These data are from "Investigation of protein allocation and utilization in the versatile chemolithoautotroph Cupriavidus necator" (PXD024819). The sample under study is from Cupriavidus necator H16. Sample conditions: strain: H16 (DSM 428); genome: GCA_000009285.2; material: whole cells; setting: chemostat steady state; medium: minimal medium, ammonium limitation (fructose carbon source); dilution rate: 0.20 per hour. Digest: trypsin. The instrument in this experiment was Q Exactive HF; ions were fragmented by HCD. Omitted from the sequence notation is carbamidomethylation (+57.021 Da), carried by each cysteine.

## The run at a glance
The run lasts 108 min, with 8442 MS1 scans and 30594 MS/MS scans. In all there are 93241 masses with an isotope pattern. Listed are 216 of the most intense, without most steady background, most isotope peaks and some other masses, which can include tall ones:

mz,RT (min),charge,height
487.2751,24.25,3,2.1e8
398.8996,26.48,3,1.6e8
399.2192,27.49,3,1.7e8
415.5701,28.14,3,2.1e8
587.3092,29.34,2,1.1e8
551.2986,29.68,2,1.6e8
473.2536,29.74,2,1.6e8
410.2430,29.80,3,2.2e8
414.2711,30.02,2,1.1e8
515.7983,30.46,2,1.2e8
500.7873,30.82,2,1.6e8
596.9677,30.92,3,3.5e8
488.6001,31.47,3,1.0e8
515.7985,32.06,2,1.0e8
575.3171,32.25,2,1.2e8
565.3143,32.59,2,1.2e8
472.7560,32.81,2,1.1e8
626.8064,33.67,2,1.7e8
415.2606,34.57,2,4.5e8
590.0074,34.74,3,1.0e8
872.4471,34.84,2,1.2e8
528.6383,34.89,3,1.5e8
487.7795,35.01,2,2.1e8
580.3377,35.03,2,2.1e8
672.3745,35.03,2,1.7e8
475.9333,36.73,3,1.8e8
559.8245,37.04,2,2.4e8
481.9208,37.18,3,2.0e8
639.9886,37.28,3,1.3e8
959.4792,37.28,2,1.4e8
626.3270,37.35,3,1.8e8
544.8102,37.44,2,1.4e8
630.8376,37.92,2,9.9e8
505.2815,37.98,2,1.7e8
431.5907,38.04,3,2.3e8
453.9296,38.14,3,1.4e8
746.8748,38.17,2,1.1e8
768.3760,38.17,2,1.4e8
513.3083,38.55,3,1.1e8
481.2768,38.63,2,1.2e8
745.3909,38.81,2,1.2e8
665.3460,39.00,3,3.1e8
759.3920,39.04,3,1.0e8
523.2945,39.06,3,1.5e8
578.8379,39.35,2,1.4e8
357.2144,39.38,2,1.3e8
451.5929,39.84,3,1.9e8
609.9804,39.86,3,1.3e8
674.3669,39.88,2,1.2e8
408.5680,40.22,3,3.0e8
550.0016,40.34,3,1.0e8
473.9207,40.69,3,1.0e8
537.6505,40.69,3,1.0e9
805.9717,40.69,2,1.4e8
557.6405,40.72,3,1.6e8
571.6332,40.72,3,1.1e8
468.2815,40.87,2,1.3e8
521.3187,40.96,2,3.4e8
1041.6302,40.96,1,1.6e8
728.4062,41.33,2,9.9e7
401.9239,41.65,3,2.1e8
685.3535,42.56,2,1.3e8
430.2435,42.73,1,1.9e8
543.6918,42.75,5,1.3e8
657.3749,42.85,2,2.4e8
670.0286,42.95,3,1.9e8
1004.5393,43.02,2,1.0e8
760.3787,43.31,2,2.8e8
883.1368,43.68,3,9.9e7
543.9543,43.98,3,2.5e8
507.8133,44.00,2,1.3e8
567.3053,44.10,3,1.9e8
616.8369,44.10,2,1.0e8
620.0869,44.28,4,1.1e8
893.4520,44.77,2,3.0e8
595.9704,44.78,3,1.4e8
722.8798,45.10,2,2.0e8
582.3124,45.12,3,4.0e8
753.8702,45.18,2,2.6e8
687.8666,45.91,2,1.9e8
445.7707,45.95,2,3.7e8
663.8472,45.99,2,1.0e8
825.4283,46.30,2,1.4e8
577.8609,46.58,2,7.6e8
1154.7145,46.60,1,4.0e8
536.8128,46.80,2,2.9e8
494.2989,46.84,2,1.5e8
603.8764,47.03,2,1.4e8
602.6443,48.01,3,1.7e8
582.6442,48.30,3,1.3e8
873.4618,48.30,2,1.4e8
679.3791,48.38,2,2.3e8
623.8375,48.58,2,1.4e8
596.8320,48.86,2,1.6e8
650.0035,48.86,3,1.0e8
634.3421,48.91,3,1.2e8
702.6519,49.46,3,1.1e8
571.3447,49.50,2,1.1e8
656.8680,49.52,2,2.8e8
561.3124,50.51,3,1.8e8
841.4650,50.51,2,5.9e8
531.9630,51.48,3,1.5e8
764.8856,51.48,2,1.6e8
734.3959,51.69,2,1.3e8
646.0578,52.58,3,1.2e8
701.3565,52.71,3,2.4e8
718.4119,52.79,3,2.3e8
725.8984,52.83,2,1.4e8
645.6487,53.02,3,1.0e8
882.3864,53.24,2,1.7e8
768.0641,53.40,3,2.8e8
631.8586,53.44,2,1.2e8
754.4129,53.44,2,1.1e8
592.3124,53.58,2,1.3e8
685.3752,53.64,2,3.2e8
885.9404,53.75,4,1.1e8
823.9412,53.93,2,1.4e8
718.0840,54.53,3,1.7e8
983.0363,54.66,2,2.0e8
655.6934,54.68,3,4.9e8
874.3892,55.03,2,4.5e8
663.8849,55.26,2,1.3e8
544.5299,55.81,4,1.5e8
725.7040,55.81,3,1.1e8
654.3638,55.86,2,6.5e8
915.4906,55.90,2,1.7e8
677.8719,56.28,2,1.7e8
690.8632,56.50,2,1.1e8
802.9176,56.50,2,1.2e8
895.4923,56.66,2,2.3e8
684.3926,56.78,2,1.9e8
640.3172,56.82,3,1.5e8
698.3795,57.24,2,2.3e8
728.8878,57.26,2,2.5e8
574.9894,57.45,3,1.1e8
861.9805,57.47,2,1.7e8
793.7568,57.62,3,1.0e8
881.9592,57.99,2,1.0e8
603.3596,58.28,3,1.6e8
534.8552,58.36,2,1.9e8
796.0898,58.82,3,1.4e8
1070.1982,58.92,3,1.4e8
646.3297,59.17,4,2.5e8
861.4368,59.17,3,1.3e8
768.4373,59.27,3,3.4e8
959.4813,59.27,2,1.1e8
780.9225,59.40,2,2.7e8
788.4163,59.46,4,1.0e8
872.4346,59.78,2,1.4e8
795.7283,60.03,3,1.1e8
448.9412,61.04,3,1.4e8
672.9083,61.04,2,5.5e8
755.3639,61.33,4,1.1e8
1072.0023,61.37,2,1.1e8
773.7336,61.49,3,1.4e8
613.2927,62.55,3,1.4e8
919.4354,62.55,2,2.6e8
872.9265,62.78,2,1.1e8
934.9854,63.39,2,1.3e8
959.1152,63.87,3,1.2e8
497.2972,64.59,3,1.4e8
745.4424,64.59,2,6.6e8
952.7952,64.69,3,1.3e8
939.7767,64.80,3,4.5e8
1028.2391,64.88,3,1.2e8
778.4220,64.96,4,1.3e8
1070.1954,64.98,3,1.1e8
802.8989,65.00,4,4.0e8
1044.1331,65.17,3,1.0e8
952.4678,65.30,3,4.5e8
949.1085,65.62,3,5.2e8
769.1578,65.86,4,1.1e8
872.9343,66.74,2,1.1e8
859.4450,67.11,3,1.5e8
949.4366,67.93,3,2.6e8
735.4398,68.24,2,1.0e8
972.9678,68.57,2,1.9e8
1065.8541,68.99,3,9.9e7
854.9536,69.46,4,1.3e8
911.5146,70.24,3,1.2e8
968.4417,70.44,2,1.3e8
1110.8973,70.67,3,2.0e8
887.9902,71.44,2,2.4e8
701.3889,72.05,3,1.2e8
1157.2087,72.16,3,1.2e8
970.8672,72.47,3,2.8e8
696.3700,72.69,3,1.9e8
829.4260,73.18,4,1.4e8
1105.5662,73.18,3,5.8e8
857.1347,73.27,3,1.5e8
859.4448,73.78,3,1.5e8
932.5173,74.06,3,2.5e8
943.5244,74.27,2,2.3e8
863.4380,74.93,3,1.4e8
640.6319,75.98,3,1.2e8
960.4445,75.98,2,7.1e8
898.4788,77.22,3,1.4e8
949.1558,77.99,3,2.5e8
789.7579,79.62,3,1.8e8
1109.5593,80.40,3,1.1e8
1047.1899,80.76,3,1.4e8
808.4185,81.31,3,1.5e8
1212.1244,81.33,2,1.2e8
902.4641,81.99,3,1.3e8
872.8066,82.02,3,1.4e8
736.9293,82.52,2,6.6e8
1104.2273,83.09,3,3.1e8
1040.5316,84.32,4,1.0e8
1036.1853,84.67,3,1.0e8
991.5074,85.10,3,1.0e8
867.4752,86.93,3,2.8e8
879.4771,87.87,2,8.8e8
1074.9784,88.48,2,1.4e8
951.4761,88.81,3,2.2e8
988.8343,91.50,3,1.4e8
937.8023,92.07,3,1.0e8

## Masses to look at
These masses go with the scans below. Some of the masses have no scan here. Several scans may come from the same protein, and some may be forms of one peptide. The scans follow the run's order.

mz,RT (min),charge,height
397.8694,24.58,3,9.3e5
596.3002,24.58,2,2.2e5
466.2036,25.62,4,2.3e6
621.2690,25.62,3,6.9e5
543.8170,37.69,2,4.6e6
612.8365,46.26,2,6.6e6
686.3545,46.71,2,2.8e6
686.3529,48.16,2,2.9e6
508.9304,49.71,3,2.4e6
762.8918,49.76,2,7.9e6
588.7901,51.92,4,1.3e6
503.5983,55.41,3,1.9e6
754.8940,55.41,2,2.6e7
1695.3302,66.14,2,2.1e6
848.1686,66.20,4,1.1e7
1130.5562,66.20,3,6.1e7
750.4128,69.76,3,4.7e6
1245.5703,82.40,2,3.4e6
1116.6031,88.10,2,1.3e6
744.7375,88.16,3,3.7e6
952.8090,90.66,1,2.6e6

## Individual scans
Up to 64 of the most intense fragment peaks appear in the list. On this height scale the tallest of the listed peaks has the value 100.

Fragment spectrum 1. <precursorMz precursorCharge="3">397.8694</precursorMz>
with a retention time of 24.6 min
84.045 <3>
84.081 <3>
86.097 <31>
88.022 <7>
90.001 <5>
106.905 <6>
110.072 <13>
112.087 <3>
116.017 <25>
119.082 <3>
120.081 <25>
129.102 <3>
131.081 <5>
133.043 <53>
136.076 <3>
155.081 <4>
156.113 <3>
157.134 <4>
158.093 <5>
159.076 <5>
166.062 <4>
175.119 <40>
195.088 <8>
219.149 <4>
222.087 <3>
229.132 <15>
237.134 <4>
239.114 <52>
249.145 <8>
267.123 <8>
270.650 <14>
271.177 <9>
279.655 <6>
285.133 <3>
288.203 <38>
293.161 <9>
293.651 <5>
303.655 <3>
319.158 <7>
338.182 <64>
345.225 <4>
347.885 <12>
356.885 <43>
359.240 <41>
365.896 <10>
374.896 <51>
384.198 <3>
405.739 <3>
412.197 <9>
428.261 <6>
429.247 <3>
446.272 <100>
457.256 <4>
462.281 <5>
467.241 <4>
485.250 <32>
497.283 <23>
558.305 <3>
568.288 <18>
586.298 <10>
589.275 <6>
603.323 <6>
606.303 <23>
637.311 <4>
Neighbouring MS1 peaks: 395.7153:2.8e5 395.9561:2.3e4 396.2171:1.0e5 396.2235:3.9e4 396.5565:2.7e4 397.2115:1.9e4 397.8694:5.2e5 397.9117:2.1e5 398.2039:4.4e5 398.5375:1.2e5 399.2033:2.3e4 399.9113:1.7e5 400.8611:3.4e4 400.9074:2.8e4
Annotated peaks: 86.097: L/I immonium; 110.072: H immonium; 112.087: R-NH3 immonium; 120.081: F immonium; 131.081: internal SA-CO; 133.043: C(cam) immonium; 158.093: y(1)-NH3; 159.076: internal SA; 175.119: y(1); 237.134: internal HV; 239.114: b(2); 271.177: y(2)-NH3; 288.203: y(2); 293.651: b(5)(2+); 303.655: y(5)(2+); 338.182: b(3); 359.240: y(3); 428.261: y(4)-H2O; 429.247: y(4)-NH3; 446.272: y(4); 457.256: a(4); 467.241: b(4)-H2O; 485.250: b(4); 558.305: a(5); 568.288: b(5)-H2O; 586.298: b(5); 589.275: y(5)-NH3; 606.303: y(5)
Peptide call: THVFTCSALR (secure)
Source protein: Gluconokinase (gntK, Q0KCF1)

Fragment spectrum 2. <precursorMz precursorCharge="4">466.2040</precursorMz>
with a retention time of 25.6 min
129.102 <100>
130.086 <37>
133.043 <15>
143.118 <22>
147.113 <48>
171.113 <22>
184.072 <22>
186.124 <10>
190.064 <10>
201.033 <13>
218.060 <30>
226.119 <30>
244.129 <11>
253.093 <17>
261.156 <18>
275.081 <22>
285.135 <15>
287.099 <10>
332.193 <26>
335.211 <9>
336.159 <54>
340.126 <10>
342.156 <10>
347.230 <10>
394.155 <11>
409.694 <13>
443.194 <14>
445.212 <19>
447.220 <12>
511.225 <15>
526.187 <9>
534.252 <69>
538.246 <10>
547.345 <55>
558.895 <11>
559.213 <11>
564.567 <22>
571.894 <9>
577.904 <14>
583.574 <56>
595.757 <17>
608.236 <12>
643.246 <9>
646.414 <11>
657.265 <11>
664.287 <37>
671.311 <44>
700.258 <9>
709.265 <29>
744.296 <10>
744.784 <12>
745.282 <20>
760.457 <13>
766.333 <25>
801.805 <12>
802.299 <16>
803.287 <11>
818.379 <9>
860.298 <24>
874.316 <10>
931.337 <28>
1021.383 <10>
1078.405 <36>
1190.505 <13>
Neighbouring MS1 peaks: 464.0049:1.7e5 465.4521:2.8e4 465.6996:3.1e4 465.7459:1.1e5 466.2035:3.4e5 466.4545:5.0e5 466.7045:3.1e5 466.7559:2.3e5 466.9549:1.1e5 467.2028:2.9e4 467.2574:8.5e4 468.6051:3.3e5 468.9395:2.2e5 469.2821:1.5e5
Annotated peaks: 129.102: y(1)-H2O; 130.086: y(1)-NH3; 133.043: C(cam) immonium; 143.118: a(2); 147.113: y(1); 171.113: b(2); 190.064: internal GC-CO; 218.060: internal GC; 244.129: y(2)-NH3; 253.093: internal HD; 261.156: y(2); 275.081: internal GCG; 285.135: internal FH; 332.193: y(3); 336.159: y(6)(2+); 340.126: internal HSD; 342.156: internal GFH; 409.694: y(7)(2+); 443.194: y(12)(3+); 445.212: y(8)(2+); 447.220: y(4); 511.225: y(14)(3+); 534.252: y(5); 538.246: y(10)(2+); 564.567: y(15)(3+); 583.574: y(16)(3+); 595.757: y(11)(2+); 664.287: y(12)(2+); 671.311: y(6); 766.333: y(14)(2+); 818.379: y(7); 1190.505: y(11)
Peptide call: LGCGFHDADAFHSDANK (secure)
Source protein: Gluconokinase (gntK, Q0KCF1)

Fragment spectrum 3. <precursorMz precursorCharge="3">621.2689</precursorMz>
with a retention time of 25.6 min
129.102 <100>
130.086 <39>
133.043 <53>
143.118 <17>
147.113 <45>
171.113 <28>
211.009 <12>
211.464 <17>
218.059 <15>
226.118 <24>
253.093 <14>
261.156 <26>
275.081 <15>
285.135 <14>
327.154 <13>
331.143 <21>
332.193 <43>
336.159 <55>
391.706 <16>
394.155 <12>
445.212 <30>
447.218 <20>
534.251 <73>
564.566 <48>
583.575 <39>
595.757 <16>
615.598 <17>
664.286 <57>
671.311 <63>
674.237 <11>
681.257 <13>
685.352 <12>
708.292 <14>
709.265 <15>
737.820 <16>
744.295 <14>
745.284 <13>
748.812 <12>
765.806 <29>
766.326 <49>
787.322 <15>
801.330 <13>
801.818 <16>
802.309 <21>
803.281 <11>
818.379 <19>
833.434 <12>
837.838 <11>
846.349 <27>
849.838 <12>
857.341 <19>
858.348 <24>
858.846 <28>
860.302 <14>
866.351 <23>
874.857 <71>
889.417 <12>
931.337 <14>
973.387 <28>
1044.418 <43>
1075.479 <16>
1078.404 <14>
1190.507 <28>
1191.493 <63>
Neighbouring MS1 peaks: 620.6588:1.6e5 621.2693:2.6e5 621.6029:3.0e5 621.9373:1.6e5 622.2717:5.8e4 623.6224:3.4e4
Same neutral mass as scan 2, at another charge and at about the same time. The peaks in common include that scan's y(7), y(8)(2+), y(11), y(11)(2+), y(12)(2+), y(14)(2+), y(15)(3+) and y(16)(3+).
Annotated peaks: 129.102: y(1)-H2O; 130.086: y(1)-NH3; 133.043: C(cam) immonium; 143.118: a(2); 147.113: y(1); 171.113: b(2); 218.059: internal GC; 253.093: internal HD; 261.156: y(2); 275.081: internal GCG; 285.135: internal FH; 327.154: y(6)-H2O(2+); 331.143: b(3); 332.193: y(3); 336.159: y(6)(2+); 445.212: y(8)(2+); 447.218: y(4); 534.251: y(5); 564.566: y(15)(3+); 583.575: y(16)(3+); 595.757: y(11)(2+); 615.598: precursor-NH3(3+); 664.286: y(12)(2+); 671.311: y(6); 708.292: b(13)(2+); 737.820: y(13)(2+); 765.806: b(14)(2+); 766.326: y(14)(2+); 787.322: b(7); 801.330: b(15)(2+); 818.379: y(7); 837.838: y(15)-NH3(2+); 846.349: y(15)(2+); 849.838: b(16)-NH3(2+); 858.348: b(8); 866.351: y(16)-NH3(2+); 874.857: y(16)(2+); 889.417: y(8); 973.387: b(9); 1044.418: b(10); 1075.479: y(10); 1190.507: y(11); 1191.493: b(11)
Peptide call: LGCGFHDADAFHSDANK (secure)
Source protein: Gluconokinase (gntK, Q0KCF1)

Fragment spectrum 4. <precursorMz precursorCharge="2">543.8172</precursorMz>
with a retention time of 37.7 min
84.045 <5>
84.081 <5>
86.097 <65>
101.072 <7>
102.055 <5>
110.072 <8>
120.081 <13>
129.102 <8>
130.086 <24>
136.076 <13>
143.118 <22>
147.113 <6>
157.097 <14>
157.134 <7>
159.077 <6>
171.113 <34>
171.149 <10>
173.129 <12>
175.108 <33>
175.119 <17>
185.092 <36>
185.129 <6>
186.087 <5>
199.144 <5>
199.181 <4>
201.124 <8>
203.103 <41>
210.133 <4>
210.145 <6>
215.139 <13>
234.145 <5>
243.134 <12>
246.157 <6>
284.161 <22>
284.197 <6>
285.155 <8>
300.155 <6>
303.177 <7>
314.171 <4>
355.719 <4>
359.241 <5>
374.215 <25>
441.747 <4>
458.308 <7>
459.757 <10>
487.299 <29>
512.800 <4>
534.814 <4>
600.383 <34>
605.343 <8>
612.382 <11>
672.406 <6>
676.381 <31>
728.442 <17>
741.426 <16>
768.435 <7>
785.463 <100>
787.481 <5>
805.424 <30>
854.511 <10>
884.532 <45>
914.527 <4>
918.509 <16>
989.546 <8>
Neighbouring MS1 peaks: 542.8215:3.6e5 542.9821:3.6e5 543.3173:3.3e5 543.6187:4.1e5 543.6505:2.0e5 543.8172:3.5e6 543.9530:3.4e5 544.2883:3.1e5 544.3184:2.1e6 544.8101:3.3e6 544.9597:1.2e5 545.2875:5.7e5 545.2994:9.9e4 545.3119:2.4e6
Annotated peaks: 84.045: Q-NH3 immonium; 86.097: L/I immonium; 101.072: Q immonium; 129.102: internal VG-CO; 157.097: internal VG; 157.134: internal LA-CO; 173.129: internal TV-CO; 175.108: a(2); 175.119: y(1); 185.092: b(2)-H2O; 185.129: internal LA; 186.087: internal GQ; 201.124: internal TV; 203.103: b(2); 284.161: b(3)-H2O; 285.155: internal VGQ; 303.177: y(2); 374.215: y(3); 487.299: y(4); 534.814: precursor-H2O(2+); 600.383: y(5); 728.442: y(6); 768.435: y(7)-NH3; 785.463: y(7); 884.532: y(8)
Peptide call: TTVGQLLAQR (secure)
Source protein: Gluconokinase (gntK, Q0KCF1)
Further peaks fit a co-eluting peptide: VALEAM(+15.99)VLAR, charge 2, m/z 544.81; its peaks: 171.113: b(2); 246.157: y(2); 284.197: b(3); 359.241: y(3); 458.308: y(4); 605.343: y(5); 676.381: y(6); 805.424: y(7); 918.509: y(8); 989.546: y(9)

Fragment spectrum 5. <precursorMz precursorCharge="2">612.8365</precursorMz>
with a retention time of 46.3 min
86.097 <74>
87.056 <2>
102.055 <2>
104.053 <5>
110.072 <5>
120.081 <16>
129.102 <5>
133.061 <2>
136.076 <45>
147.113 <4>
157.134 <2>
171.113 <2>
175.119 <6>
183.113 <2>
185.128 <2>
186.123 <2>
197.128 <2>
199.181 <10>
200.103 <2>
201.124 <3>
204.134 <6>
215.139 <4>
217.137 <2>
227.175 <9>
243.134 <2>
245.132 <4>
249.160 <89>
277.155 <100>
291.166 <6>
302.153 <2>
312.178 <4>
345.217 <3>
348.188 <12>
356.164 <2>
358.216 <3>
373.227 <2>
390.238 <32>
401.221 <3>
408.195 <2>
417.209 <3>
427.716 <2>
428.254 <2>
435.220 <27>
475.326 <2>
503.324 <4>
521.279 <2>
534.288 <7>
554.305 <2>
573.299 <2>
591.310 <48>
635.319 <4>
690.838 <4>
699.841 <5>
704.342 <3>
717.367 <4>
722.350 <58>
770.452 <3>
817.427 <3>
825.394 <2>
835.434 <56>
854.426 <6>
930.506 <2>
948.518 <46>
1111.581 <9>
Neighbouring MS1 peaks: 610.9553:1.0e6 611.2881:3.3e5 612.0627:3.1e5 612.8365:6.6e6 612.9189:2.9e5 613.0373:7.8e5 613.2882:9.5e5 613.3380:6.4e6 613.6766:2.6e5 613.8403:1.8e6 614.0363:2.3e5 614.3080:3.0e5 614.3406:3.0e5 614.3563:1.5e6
Annotated peaks: 86.097: L/I immonium; 104.053: M immonium; 129.102: y(1)-H2O; 136.076: Y immonium; 147.113: y(1); 186.123: y(2)-H2O; 199.181: internal IL-CO; 204.134: y(2); 217.137: internal LM-CO; 227.175: internal IL; 245.132: internal LM; 249.160: a(2); 277.155: b(2); 291.166: y(3); 302.153: internal LMG; 348.188: y(4); 358.216: internal ILM; 390.238: b(3); 401.221: internal LMGV; 417.209: y(5)-H2O; 435.220: y(5); 475.326: a(4); 503.324: b(4); 521.279: internal YILM; 534.288: y(6); 573.299: y(7)-H2O; 591.310: y(7); 704.342: y(8)-H2O; 722.350: y(8); 817.427: y(9)-H2O; 835.434: y(9); 930.506: y(10)-H2O; 948.518: y(10); 1111.581: y(11)
Peptide call: IYILMGVSGSGK (secure)
Source protein: Gluconokinase (gntK, Q0KCF1)

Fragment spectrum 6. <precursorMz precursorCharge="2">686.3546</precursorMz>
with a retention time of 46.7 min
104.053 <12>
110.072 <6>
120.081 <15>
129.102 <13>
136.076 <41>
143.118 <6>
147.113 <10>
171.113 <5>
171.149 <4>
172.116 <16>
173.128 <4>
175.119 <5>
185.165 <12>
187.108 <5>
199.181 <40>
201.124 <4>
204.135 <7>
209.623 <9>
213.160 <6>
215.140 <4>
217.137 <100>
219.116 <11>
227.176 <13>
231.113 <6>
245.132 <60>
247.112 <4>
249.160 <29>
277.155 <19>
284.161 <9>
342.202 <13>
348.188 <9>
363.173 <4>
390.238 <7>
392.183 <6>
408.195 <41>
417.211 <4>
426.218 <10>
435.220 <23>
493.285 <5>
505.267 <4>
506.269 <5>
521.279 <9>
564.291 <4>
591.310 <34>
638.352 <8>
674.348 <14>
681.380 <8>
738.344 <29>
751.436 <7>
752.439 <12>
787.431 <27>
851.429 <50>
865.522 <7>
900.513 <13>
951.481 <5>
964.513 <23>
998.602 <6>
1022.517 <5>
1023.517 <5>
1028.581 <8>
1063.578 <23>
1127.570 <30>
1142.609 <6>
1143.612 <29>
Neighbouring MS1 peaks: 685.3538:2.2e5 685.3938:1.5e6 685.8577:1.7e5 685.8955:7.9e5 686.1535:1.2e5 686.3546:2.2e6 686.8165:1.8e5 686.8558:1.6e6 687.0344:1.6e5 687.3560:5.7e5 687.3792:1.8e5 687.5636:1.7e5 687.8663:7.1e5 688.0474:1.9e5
Relative to scan 5, this peptide measures about 147.04 Da heavier. The peaks in common include that scan's y(1), y(2), y(4), y(5) and y(7).
Annotated peaks: 104.053: M immonium; 129.102: y(1)-H2O; 136.076: Y immonium; 147.113: y(1); 187.108: y(2)-NH3; 204.135: y(2); 217.137: a(2); 245.132: b(2); 249.160: internal IY-CO; 277.155: internal IY; 348.188: y(4); 390.238: internal IYI; 408.195: b(3); 417.211: y(5)-H2O; 426.218: y(9)(2+); 435.220: y(5); 493.285: a(4); 521.279: b(4); 564.291: y(11)(2+); 591.310: y(7); 674.348: y(8)-CH4SO; 738.344: y(8); 787.431: y(9)-CH4SO; 851.429: y(9); 900.513: y(10)-CH4SO; 964.513: y(10); 1063.578: y(11)-CH4SO; 1127.570: y(11)
Peptide call: MIYILM(+15.99)GVSGSGK (secure)
Source protein: Gluconokinase (gntK, Q0KCF1)
Further peaks fit a co-eluting peptide: IIDYIISEFKK, charge 2, m/z 684.89; its peaks: 227.176: b(2); 342.202: b(3); 505.267: b(4); 638.352: y(5); 751.436: y(6); 1142.609: y(9)

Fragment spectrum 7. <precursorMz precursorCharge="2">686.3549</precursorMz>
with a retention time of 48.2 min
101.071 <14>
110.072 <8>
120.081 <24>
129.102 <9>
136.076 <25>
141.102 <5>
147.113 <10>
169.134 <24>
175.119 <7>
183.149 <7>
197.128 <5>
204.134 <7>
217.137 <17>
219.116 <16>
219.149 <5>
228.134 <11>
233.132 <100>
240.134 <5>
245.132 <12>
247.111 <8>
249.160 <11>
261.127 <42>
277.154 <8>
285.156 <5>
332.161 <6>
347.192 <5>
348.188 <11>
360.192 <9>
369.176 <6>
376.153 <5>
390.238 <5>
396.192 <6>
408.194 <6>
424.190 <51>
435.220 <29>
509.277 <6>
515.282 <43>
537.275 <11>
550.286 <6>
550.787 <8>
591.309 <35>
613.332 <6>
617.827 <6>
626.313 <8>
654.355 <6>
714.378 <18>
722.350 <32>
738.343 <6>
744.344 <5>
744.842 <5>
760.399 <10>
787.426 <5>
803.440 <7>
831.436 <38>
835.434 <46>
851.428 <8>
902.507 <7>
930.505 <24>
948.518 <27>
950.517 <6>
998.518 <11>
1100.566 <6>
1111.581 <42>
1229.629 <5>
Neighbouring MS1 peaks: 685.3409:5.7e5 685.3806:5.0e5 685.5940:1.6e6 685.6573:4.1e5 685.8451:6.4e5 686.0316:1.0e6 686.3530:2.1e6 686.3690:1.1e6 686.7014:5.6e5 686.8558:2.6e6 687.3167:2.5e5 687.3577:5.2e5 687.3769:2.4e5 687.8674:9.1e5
Same precursor as scan 6. A modification may sit on another residue here, which would move the fragments between the two sites. The peaks in common include that scan's y(1), y(2), y(4), y(5) and y(7).
Annotated peaks: 129.102: y(1)-H2O; 136.076: Y immonium; 147.113: y(1); 197.128: b(2)-CH4SO; 204.134: y(2); 217.137: internal LM-CO; 233.132: a(2); 245.132: internal LM; 249.160: internal IY-CO; 261.127: b(2); 277.154: internal IY; 348.188: y(4); 360.192: b(3)-CH4SO; 390.238: internal IYI; 396.192: a(3); 424.190: b(3); 435.220: y(5); 509.277: a(4); 537.275: b(4); 591.309: y(7); 654.355: precursor-CH4SO(2+); 722.350: y(8); 835.434: y(9); 930.505: y(10)-H2O; 948.518: y(10); 1111.581: y(11)
Peptide call: M(+15.99)IYILMGVSGSGK (secure)
Source protein: Gluconokinase (gntK, Q0KCF1)
Further peaks fit a co-eluting peptide: DLREVFAVQGNLAQPAAEK, charge 3, m/z 686.03; its peaks: 347.192: y(3); 515.282: y(5); 613.332: b(5); 714.378: y(7); 760.399: b(6); 831.436: b(7); 1229.629: b(11)

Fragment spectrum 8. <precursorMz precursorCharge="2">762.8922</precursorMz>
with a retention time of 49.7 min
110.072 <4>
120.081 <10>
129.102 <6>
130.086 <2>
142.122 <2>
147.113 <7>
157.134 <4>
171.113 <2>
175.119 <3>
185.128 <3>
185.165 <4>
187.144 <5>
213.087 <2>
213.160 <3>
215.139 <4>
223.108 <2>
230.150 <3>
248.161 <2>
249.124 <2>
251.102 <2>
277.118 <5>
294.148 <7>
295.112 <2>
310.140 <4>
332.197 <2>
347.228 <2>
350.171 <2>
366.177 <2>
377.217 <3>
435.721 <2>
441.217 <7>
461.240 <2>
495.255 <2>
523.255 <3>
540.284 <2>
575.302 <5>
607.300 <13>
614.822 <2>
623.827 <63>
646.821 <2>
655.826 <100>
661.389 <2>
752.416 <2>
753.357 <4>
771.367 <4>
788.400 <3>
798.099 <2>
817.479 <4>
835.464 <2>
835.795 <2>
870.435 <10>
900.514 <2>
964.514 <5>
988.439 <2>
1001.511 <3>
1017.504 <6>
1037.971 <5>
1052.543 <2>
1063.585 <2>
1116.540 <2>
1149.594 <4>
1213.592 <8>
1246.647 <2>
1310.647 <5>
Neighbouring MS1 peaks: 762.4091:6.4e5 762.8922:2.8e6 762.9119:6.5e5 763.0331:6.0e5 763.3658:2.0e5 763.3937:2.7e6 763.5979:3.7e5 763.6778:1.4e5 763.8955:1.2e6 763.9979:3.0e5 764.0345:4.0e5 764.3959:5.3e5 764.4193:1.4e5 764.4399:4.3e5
Annotated peaks: 120.081: F immonium; 129.102: y(1)-H2O; 130.086: y(1)-NH3; 147.113: y(1); 187.144: a(2); 213.087: internal PD; 215.139: b(2); 230.150: y(2)-CH4SO; 249.124: internal TF; 277.118: y(2)-NH3; 294.148: y(2); 295.112: internal FM(+15.99); 310.140: internal PPD; 377.217: y(3)-CH4SO; 435.721: y(7)-NH3(2+); 441.217: y(3); 523.255: y(4)-NH3; 540.284: y(4); 575.302: y(11)-CH4SO(2+); 607.300: y(11)(2+); 623.827: y(12)-CH4SO(2+); 646.821: y(12)-H2O(2+); 655.826: y(12)(2+); 771.367: y(6)-NH3; 788.400: y(6); 870.435: y(7)-NH3; 1001.511: y(9); 1052.543: y(10)-CH4SO; 1116.540: y(10); 1149.594: y(11)-CH4SO; 1213.592: y(11); 1246.647: y(12)-CH4SO; 1310.647: y(12)
Peptide call: LTPPDGGVTFVFM(+15.99)K (secure)
Source protein: Gluconokinase (gntK, Q0KCF1)

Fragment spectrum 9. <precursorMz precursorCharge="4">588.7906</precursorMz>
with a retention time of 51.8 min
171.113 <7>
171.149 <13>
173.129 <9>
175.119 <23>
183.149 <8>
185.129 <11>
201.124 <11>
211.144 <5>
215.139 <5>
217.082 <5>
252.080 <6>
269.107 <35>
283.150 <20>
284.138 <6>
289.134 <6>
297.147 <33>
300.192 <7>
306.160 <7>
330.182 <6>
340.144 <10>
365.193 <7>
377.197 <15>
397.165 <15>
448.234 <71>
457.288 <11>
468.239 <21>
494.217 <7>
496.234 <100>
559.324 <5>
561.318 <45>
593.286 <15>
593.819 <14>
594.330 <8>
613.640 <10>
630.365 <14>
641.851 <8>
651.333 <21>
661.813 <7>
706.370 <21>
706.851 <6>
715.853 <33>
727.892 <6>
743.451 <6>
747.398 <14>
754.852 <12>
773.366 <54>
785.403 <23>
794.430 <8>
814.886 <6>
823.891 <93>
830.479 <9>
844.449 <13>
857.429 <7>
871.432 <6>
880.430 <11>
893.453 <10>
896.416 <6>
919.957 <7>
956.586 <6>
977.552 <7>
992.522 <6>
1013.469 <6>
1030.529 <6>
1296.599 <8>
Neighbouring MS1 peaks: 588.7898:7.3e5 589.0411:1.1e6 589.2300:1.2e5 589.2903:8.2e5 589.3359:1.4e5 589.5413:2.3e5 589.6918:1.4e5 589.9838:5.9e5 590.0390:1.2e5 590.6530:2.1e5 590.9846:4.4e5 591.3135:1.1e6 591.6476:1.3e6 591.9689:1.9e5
Annotated peaks: 175.119: y(1); 183.149: internal PL-CO; 185.129: internal LA; 211.144: internal PL; 215.139: internal LT; 217.082: internal TD; 269.107: b(2); 284.138: internal WP; 289.134: y(2)-NH3; 297.147: b(6)(2+); 306.160: y(2); 340.144: b(3); 365.193: internal HAGV; 377.197: y(3); 397.165: b(4); 448.234: y(4); 468.239: a(5); 496.234: b(5); 561.318: y(5); 593.286: b(6); 593.819: y(9)(2+); 651.333: y(10)(2+); 661.813: b(12)(2+); 706.370: b(7); 706.851: y(11)-H2O(2+); 715.853: y(11)(2+); 747.398: y(6); 754.852: b(13)(2+); 773.366: y(12)(2+); 814.886: y(13)-H2O(2+); 823.891: y(13)(2+); 844.449: y(7); 871.432: y(14)-H2O(2+); 880.430: y(14)(2+); 896.416: b(15)(2+); 919.957: y(15)-H2O(2+); 1030.529: y(8)
Peptide call: MHAGVPLTDEDRWPWLAAMR (secure)
Source protein: Gluconokinase (gntK, Q0KCF1)

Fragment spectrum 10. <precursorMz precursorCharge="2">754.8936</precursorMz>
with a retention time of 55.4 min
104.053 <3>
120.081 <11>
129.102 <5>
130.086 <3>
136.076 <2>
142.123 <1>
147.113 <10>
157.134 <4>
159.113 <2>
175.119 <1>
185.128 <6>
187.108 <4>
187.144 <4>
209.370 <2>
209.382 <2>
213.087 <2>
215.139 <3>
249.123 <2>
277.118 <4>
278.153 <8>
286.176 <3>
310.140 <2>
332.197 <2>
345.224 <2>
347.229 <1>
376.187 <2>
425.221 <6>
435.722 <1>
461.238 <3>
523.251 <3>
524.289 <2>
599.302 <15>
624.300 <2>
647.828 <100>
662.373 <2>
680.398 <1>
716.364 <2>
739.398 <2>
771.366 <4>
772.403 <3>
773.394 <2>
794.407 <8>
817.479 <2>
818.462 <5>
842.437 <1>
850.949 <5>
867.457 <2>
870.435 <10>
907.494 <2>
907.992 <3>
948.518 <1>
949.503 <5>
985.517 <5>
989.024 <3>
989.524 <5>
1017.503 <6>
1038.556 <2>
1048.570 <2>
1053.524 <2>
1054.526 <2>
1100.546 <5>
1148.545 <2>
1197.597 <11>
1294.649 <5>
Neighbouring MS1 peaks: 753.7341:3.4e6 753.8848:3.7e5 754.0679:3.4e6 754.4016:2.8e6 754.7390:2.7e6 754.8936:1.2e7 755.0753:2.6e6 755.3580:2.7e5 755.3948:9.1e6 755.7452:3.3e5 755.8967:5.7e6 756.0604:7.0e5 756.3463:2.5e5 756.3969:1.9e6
Compared with scan 8, the neutral mass is about 16.00 Da lighter. Shared peaks include scan 8's b(2) and y(1). Moved by the same mass: scan 8's y(2) to 278.153, y(3) to 425.221, y(4) to 524.289, y(6) to 772.403, y(10) to 1100.546.
Annotated peaks: 104.053: M immonium; 120.081: F immonium; 129.102: y(1)-H2O; 130.086: y(1)-NH3; 147.113: y(1); 187.144: a(2); 213.087: internal PD; 215.139: b(2); 249.123: internal TF; 278.153: y(2); 310.140: internal PPD; 425.221: y(3); 523.251: internal PPDGGV; 524.289: y(4); 599.302: y(11)(2+); 647.828: y(12)(2+); 772.403: y(6); 1100.546: y(10); 1197.597: y(11); 1294.649: y(12)
Peptide call: LTPPDGGVTFVFMK (secure)
Source protein: Gluconokinase (gntK, Q0KCF1)

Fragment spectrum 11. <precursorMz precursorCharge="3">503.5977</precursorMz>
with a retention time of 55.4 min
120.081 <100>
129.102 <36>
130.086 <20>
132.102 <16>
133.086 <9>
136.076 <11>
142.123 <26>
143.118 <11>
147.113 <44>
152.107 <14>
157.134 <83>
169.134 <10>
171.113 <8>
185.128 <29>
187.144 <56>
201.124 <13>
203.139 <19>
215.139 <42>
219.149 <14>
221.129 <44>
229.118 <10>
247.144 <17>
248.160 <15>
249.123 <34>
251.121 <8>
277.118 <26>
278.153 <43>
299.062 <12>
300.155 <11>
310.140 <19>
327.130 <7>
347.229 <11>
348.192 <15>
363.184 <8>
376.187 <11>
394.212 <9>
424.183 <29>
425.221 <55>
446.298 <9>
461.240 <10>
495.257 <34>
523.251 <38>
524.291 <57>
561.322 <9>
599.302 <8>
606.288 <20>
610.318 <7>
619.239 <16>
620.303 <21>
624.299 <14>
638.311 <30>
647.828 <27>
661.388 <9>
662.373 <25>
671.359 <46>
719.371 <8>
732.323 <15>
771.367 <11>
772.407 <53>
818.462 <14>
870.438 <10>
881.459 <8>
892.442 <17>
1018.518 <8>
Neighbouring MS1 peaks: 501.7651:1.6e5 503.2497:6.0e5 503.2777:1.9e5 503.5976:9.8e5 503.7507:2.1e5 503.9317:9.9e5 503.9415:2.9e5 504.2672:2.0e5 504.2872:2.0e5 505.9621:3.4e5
Same neutral mass as scan 10, at another charge and at about the same time. Shared peaks include that scan's b(2), y(1), y(2), y(3), y(4), y(6), y(11)(2+) and y(12)(2+).
Annotated peaks: 120.081: F immonium; 129.102: y(1)-H2O; 130.086: y(1)-NH3; 147.113: y(1); 187.144: a(2); 201.124: internal VT; 215.139: b(2); 219.149: internal FV-CO; 221.129: internal TF-CO; 247.144: internal FV; 249.123: internal TF; 278.153: y(2); 310.140: internal PPD; 327.130: internal PDGG; 348.192: internal VTF; 394.212: internal FVF; 424.183: internal PPDGG; 425.221: y(3); 495.257: internal TFVF; 523.251: internal PPDGGV; 524.291: y(4); 599.302: y(11)(2+); 610.318: a(7); 620.303: b(7)-H2O; 638.311: b(7); 647.828: y(12)(2+); 671.359: y(5); 719.371: b(8)-H2O; 772.407: y(6)
Peptide call: LTPPDGGVTFVFMK (secure)
Source protein: Gluconokinase (gntK, Q0KCF1)

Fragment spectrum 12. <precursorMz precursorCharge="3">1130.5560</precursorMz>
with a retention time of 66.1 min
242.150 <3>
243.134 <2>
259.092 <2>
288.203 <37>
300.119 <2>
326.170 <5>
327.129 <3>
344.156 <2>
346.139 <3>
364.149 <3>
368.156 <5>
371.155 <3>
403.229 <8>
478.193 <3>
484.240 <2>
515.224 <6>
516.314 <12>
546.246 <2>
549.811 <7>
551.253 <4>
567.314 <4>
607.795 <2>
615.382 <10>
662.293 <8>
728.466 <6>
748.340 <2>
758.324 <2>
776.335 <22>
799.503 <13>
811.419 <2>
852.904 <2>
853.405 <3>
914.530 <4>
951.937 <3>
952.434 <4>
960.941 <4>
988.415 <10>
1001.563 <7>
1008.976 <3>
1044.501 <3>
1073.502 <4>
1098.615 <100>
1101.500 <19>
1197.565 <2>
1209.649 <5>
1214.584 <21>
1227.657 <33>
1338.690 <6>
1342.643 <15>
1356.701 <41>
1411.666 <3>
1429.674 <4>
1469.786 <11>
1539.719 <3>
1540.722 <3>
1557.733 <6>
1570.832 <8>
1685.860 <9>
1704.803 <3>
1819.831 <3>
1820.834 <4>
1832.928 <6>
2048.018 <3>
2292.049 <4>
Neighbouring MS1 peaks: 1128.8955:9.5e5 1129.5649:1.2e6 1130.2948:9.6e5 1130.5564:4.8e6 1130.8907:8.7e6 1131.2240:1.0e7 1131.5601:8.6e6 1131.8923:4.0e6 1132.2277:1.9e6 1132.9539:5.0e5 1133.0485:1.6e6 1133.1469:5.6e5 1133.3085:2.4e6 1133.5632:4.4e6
Annotated peaks: 242.150: internal LQ; 243.134: internal LE; 259.092: internal EE; 288.203: y(2); 300.119: internal PSD; 326.170: internal PDL; 327.129: internal NPD; 344.156: internal QSQ; 346.139: internal FDT-H2O; 364.149: internal FDT; 368.156: b(3); 371.155: internal PSDA; 403.229: y(3); 478.193: internal SQFD; 484.240: internal PSDAL; 515.224: b(4); 516.314: y(4); 546.246: internal HFFN; 549.811: y(10)(2+); 551.253: b(9)(2+); 567.314: internal PDLLQ; 607.795: b(10)(2+); 615.382: y(5); 662.293: b(5); 728.466: y(6); 748.340: a(6); 758.324: b(6)-H2O; 776.335: b(6); 799.503: y(7); 852.904: b(14)(2+); 853.405: b(14)(2+)+i; 914.530: y(8); 951.937: b(16)-H2O(2+); 952.434: b(16)-NH3(2+); 960.941: b(16)(2+); 988.415: b(8); 1001.563: y(9); 1008.976: b(17)-NH3(2+); 1073.502: a(9); 1098.615: y(10); 1101.500: b(9); 1197.565: b(10)-NH3; 1209.649: y(11)-H2O; 1214.584: b(10); 1227.657: y(11); 1338.690: y(12)-H2O; 1342.643: b(11); 1356.701: y(12); 1411.666: b(12)-H2O; 1429.674: b(12); 1469.786: y(13); 1539.719: b(13)-H2O; 1540.722: b(13)-H2O+i; 1557.733: b(13); 1570.832: y(14); 1685.860: y(15); 1704.803: b(14); 1819.831: b(15); 1820.834: b(15)+i; 1832.928: y(16); 2048.018: y(18); 2292.049: b(19)
Peptide call: TEHFFNPDLLQSQFDTLEEPSDALVLDIR (secure)
Source protein: Gluconokinase (gntK, Q0KCF1)

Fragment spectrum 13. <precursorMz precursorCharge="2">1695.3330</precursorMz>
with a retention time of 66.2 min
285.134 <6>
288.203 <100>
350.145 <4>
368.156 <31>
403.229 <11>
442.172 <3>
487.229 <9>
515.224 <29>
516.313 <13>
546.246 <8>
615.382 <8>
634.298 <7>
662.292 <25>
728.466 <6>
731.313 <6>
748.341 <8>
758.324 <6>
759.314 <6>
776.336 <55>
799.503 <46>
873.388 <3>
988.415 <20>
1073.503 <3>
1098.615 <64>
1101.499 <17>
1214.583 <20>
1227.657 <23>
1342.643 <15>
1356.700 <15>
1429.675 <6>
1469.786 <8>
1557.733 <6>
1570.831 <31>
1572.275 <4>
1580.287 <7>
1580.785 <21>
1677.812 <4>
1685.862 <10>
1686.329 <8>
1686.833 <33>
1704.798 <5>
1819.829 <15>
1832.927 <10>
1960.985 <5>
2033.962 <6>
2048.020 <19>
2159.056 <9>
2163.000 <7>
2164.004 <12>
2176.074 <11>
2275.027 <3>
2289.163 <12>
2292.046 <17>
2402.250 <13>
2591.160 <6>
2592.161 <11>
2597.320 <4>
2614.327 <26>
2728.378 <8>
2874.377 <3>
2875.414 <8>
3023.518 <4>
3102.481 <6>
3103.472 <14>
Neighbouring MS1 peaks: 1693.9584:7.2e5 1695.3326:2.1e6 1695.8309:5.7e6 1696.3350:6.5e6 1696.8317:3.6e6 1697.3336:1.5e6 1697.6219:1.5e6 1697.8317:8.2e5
The same neutral mass as scan 12, at another charge and at about the same time. The peaks in common include scan 12's y(10), y(11), y(12), y(13), y(14), y(15), y(16) and y(18).
Annotated peaks: 285.134: internal HF; 288.203: y(2); 350.145: b(3)-H2O; 368.156: b(3); 403.229: y(3); 487.229: a(4); 515.224: b(4); 516.313: y(4); 546.246: internal HFFN; 615.382: y(5); 634.298: a(5); 662.292: b(5); 728.466: y(6); 748.341: a(6); 758.324: b(6)-H2O; 759.314: b(6)-NH3; 776.336: b(6); 799.503: y(7); 873.388: b(7); 988.415: b(8); 1073.503: a(9); 1098.615: y(10); 1101.499: b(9); 1214.583: b(10); 1227.657: y(11); 1342.643: b(11); 1356.700: y(12); 1429.675: b(12); 1469.786: y(13); 1557.733: b(13); 1570.831: y(14); 1580.287: y(27)(2+); 1580.785: y(27)(2+)+i; 1685.862: y(15); 1686.329: precursor-H2O(2+); 1704.798: b(14); 1819.829: b(15); 1832.927: y(16); 1960.985: y(17); 2033.962: b(17); 2048.020: y(18); 2159.056: y(19)-NH3; 2163.000: b(18); 2164.004: b(18)+i; 2176.074: y(19); 2275.027: b(19)-NH3; 2289.163: y(20); 2292.046: b(19); 2402.250: y(21); 2591.160: b(22); 2592.161: b(22)+i; 2614.327: y(23); 2728.378: y(24); 2875.414: y(25); 3102.481: b(27); 3103.472: b(27)+i
Peptide call: TEHFFNPDLLQSQFDTLEEPSDALVLDIR (secure)
Source protein: Gluconokinase (gntK, Q0KCF1)

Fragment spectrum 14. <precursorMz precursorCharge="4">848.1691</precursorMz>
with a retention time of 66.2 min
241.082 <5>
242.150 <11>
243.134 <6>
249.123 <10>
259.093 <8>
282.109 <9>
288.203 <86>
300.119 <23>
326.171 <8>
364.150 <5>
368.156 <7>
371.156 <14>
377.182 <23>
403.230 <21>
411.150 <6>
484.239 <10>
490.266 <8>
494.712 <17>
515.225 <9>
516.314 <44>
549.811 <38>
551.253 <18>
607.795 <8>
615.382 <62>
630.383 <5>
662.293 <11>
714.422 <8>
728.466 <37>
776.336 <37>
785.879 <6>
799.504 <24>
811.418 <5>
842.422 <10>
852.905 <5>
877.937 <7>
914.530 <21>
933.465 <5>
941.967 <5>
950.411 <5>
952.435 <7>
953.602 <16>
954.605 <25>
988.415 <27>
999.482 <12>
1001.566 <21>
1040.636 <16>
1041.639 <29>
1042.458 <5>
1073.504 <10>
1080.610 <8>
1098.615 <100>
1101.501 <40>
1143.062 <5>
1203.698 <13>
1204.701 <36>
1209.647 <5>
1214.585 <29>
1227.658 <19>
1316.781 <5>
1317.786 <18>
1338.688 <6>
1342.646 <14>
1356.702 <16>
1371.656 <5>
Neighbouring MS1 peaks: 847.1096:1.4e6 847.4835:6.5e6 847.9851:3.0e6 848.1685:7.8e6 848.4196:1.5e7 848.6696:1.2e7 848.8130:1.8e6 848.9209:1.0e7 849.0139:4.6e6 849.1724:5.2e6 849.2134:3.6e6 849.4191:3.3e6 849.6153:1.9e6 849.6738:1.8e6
The same neutral mass as scan 12, in a different charge state and at about the same time. The peaks in common include that scan's y(6), y(7), y(8), y(9), y(10), y(10)(2+), y(11) and y(12).
Annotated peaks: 241.082: internal EE-H2O; 242.150: internal LQ; 243.134: internal LE; 259.093: internal EE; 282.109: internal PSD-H2O; 288.203: y(2); 300.119: internal PSD; 326.171: internal PDL; 364.150: internal FDT; 368.156: b(3); 371.156: internal PSDA; 403.230: y(3); 484.239: internal PSDAL; 494.712: b(8)(2+); 515.225: b(4); 516.314: y(4); 549.811: y(10)(2+); 551.253: b(9)(2+); 607.795: b(10)(2+); 615.382: y(5); 662.293: b(5); 728.466: y(6); 776.336: b(6); 799.504: y(7); 852.905: b(14)(2+); 914.530: y(8); 952.435: b(16)-NH3(2+); 988.415: b(8); 1001.566: y(9); 1073.504: a(9); 1080.610: y(10)-H2O; 1098.615: y(10); 1101.501: b(9); 1209.647: y(11)-H2O; 1214.585: b(10); 1227.658: y(11); 1338.688: y(12)-H2O; 1342.646: b(11); 1356.702: y(12)
Peptide call: TEHFFNPDLLQSQFDTLEEPSDALVLDIR (secure)
Source protein: Gluconokinase (gntK, Q0KCF1)
Further peaks fit a co-eluting peptide: TFQLYSPLIAAIEVK, charge 2, m/z 846.98; its peaks: 249.123: b(2); 377.182: b(3); 490.266: b(4); 630.383: y(6); 953.602: y(9); 1040.636: y(10); 1203.698: y(11); 1316.781: y(12)

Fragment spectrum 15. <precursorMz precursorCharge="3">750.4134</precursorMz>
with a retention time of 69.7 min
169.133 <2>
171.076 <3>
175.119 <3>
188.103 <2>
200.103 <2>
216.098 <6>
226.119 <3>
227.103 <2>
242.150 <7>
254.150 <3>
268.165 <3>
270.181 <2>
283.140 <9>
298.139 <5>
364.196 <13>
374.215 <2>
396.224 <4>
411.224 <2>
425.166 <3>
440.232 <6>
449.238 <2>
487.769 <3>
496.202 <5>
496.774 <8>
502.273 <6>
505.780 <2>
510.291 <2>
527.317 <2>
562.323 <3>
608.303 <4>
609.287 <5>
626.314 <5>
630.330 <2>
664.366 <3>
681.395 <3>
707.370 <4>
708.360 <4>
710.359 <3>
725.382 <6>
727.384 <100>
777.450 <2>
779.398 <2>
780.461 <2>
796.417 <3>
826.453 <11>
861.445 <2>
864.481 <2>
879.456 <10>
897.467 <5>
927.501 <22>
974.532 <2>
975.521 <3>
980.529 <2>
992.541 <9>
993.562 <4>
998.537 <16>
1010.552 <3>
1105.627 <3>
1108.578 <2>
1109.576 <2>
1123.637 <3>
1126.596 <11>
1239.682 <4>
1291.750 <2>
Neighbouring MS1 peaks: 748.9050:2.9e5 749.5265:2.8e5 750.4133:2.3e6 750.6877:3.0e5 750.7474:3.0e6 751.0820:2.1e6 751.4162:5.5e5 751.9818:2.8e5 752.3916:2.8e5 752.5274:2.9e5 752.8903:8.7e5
Annotated peaks: 175.119: y(1); 188.103: a(2); 200.103: internal QA; 216.098: b(2); 226.119: internal PQ; 227.103: internal PE; 242.150: internal LQ; 283.140: internal PQG; 298.139: internal PEA; 364.196: y(8)(2+); 374.215: y(4); 411.224: internal PEAL; 425.166: b(4)-NH3; 496.202: b(5)-NH3; 502.273: y(6); 510.291: internal PEALV; 608.303: b(6)-H2O; 609.287: b(6)-NH3; 626.314: b(6); 630.330: y(7); 707.370: b(7)-H2O; 708.360: b(7)-NH3; 710.359: y(8)-NH3; 725.382: b(7); 727.384: y(8); 779.398: b(8)-NH3; 796.417: b(8); 826.453: y(9); 879.456: b(9)-H2O; 897.467: b(9); 927.501: y(10); 980.529: y(11)-H2O; 992.541: b(10)-H2O; 998.537: y(11); 1010.552: b(10); 1105.627: b(11)-H2O; 1108.578: y(12)-H2O; 1109.576: y(12)-NH3; 1123.637: b(11); 1126.596: y(12); 1239.682: y(13)
Peptide call: QSPEALVATILQATVPQGAGAAR (secure)
Source protein: Gluconokinase (gntK, Q0KCF1)

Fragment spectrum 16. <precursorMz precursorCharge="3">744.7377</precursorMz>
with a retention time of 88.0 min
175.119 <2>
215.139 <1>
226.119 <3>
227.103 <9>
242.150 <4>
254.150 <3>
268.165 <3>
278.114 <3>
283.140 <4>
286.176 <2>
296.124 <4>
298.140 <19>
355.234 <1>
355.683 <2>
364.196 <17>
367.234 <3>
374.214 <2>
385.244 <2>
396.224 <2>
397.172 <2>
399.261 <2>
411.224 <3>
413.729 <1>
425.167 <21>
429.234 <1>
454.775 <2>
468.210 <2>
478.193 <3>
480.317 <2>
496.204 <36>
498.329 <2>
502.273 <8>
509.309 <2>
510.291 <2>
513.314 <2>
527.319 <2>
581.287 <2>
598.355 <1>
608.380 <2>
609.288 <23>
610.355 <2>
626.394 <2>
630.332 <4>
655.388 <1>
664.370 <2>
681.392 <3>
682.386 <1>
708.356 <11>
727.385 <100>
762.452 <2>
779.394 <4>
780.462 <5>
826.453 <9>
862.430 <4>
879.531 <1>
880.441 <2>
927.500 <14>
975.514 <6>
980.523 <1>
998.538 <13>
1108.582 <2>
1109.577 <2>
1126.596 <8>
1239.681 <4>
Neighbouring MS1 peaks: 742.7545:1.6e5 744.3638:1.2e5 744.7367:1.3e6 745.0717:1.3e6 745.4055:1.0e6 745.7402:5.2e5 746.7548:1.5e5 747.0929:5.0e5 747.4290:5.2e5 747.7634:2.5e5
Compared with scan 15, this peptide measures about 17.03 Da lighter. The peaks in common include that scan's y(7), y(8), y(8)(2+), y(9), y(10), y(11), y(12) and y(13). Moved by the same mass: scan 15's b(6) to 609.288, b(7) to 708.356, b(8) to 779.394, b(9) to 880.441.
Annotated peaks: 175.119: y(1); 215.139: internal TI; 226.119: internal PQ; 227.103: internal PE; 242.150: internal LQ; 268.165: internal ATI-H2O; 278.114: b(3)-H2O; 283.140: internal PQG; 286.176: internal ATI; 296.124: b(3); 298.140: internal PEA; 355.234: internal ILQ; 355.683: y(8)-NH3(2+); 364.196: y(8)(2+); 374.214: y(4); 385.244: internal LVAT; 397.172: a(4); 399.261: internal ATIL; 411.224: internal PEAL; 413.729: y(9)(2+); 425.167: b(4); 468.210: a(5); 478.193: b(5)-H2O; 496.204: b(5); 502.273: y(6); 510.291: internal PEALV; 609.288: b(6); 630.332: y(7); 708.356: b(7); 727.385: y(8); 779.394: b(8); 826.453: y(9); 862.430: b(9)-H2O; 880.441: b(9); 927.500: y(10); 975.514: b(10)-H2O; 980.523: y(11)-H2O; 998.538: y(11); 1108.582: y(12)-H2O; 1109.577: y(12)-NH3; 1126.596: y(12); 1239.681: y(13)
Peptide call: (-17.03)-QSPEALVATILQATVPQGAGAAR (secure)
Source protein: Gluconokinase (gntK, Q0KCF1)

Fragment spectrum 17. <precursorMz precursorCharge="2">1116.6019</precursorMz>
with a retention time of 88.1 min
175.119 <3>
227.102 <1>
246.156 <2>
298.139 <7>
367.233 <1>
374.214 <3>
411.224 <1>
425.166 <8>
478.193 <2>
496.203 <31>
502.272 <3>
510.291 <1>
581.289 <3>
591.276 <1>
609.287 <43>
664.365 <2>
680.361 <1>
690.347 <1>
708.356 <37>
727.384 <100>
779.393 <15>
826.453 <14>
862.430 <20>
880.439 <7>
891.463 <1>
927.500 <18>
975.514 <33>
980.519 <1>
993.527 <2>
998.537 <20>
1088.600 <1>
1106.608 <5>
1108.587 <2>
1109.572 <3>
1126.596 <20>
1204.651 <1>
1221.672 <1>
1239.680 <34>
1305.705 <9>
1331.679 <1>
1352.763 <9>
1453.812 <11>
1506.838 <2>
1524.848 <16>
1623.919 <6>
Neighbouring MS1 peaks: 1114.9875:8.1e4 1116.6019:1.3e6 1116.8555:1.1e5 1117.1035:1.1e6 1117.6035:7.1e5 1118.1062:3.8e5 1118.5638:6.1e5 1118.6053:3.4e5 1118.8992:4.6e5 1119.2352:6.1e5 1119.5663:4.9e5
The same neutral mass as scan 16, in a different charge state and at about the same time. Shared peaks include that scan's y(4), y(6), y(8), y(9), y(10), y(11), y(12) and y(13).
Annotated peaks: 175.119: y(1); 227.102: internal PE; 246.156: y(2); 298.139: internal PEA; 374.214: y(4); 411.224: internal PEAL; 425.166: b(4); 478.193: b(5)-H2O; 496.203: b(5); 502.272: y(6); 510.291: internal PEALV; 581.289: a(6); 591.276: b(6)-H2O; 609.287: b(6); 680.361: a(7); 690.347: b(7)-H2O; 708.356: b(7); 727.384: y(8); 779.393: b(8); 826.453: y(9); 862.430: b(9)-H2O; 880.439: b(9); 927.500: y(10); 975.514: b(10)-H2O; 980.519: y(11)-H2O; 993.527: b(10); 998.537: y(11); 1088.600: b(11)-H2O; 1106.608: b(11); 1108.587: y(12)-H2O; 1109.572: y(12)-NH3; 1126.596: y(12); 1221.672: y(13)-H2O; 1239.680: y(13); 1305.705: b(13); 1352.763: y(14); 1453.812: y(15); 1506.838: y(16)-H2O; 1524.848: y(16); 1623.919: y(17)
Peptide call: (-17.03)-QSPEALVATILQATVPQGAGAAR (secure)
Source protein: Gluconokinase (gntK, Q0KCF1)

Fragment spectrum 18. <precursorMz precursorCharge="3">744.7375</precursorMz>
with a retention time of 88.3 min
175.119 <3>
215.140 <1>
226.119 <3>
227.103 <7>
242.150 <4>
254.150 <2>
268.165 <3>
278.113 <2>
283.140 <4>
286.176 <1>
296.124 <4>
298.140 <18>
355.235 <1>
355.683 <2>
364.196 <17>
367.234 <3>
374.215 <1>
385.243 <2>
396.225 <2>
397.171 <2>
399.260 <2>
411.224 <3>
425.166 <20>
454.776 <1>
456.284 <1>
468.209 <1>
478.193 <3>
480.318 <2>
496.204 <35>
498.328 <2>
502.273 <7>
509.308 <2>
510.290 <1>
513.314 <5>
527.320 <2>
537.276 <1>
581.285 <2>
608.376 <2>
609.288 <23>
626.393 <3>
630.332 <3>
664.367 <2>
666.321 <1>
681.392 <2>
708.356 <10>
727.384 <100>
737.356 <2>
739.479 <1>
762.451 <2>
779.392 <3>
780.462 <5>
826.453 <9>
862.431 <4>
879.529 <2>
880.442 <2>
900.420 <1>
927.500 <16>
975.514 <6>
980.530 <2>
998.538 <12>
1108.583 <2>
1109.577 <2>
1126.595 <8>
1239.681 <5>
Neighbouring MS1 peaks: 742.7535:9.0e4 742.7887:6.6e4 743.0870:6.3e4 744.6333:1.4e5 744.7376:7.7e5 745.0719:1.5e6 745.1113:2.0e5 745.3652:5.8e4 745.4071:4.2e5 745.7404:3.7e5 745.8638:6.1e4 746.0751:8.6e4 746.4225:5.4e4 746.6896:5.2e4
The same precursor as scan 16 and at about the same time. Shared peaks include that scan's y(7), y(8), y(8)(2+), y(9), y(10), y(11), y(12) and y(13).
Annotated peaks: 175.119: y(1); 215.140: internal TI; 226.119: internal PQ; 227.103: internal PE; 242.150: internal LQ; 268.165: internal ATI-H2O; 278.113: b(3)-H2O; 283.140: internal PQG; 286.176: internal ATI; 296.124: b(3); 298.140: internal PEA; 355.235: internal ILQ; 355.683: y(8)-NH3(2+); 364.196: y(8)(2+); 374.215: y(4); 385.243: internal LVAT; 397.171: a(4); 399.260: internal ATIL; 411.224: internal PEAL; 425.166: b(4); 456.284: internal TILQ; 468.209: a(5); 478.193: b(5)-H2O; 496.204: b(5); 502.273: y(6); 510.290: internal PEALV; 609.288: b(6); 630.332: y(7); 708.356: b(7); 727.384: y(8); 779.392: b(8); 826.453: y(9); 862.431: b(9)-H2O; 880.442: b(9); 927.500: y(10); 975.514: b(10)-H2O; 980.530: y(11)-H2O; 998.538: y(11); 1108.583: y(12)-H2O; 1109.577: y(12)-NH3; 1126.595: y(12); 1239.681: y(13)
Peptide call: (-17.03)-QSPEALVATILQATVPQGAGAAR (secure)
Source protein: Gluconokinase (gntK, Q0KCF1)

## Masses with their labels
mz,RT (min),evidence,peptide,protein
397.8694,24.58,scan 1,THVFTCSALR,gntK
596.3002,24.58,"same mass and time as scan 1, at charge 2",THVFTCSALR,gntK
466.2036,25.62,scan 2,LGCGFHDADAFHSDANK,gntK
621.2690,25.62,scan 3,LGCGFHDADAFHSDANK,gntK
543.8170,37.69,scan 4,TTVGQLLAQR,gntK
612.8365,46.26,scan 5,IYILMGVSGSGK,gntK
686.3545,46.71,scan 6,MIYILM(+15.99)GVSGSGK,gntK
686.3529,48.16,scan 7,M(+15.99)IYILMGVSGSGK,gntK
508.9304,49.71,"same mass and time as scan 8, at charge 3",LTPPDGGVTFVFM(+15.99)K,gntK
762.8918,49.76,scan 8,LTPPDGGVTFVFM(+15.99)K,gntK
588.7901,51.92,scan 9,MHAGVPLTDEDRWPWLAAMR,gntK
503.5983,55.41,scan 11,LTPPDGGVTFVFMK,gntK
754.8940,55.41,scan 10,LTPPDGGVTFVFMK,gntK
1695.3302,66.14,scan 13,TEHFFNPDLLQSQFDTLEEPSDALVLDIR,gntK
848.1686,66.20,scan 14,TEHFFNPDLLQSQFDTLEEPSDALVLDIR,gntK
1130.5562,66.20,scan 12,TEHFFNPDLLQSQFDTLEEPSDALVLDIR,gntK
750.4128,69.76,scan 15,QSPEALVATILQATVPQGAGAAR,gntK
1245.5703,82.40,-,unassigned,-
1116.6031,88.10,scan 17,(-17.03)-QSPEALVATILQATVPQGAGAAR,gntK
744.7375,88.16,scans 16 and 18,(-17.03)-QSPEALVATILQATVPQGAGAAR,gntK
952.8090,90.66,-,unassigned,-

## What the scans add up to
- Scans 1, 2, 3, 4, 5, 6, 7, 8, 9, 10, 11, 12, 13, 14, 15, 16, 17 and 18: 9 peptides of Gluconokinase (gntK, Q0KCF1). These scans cover residues 14-53, 56-75, 87-96, 103-116 and 130-181 of its 181 residues.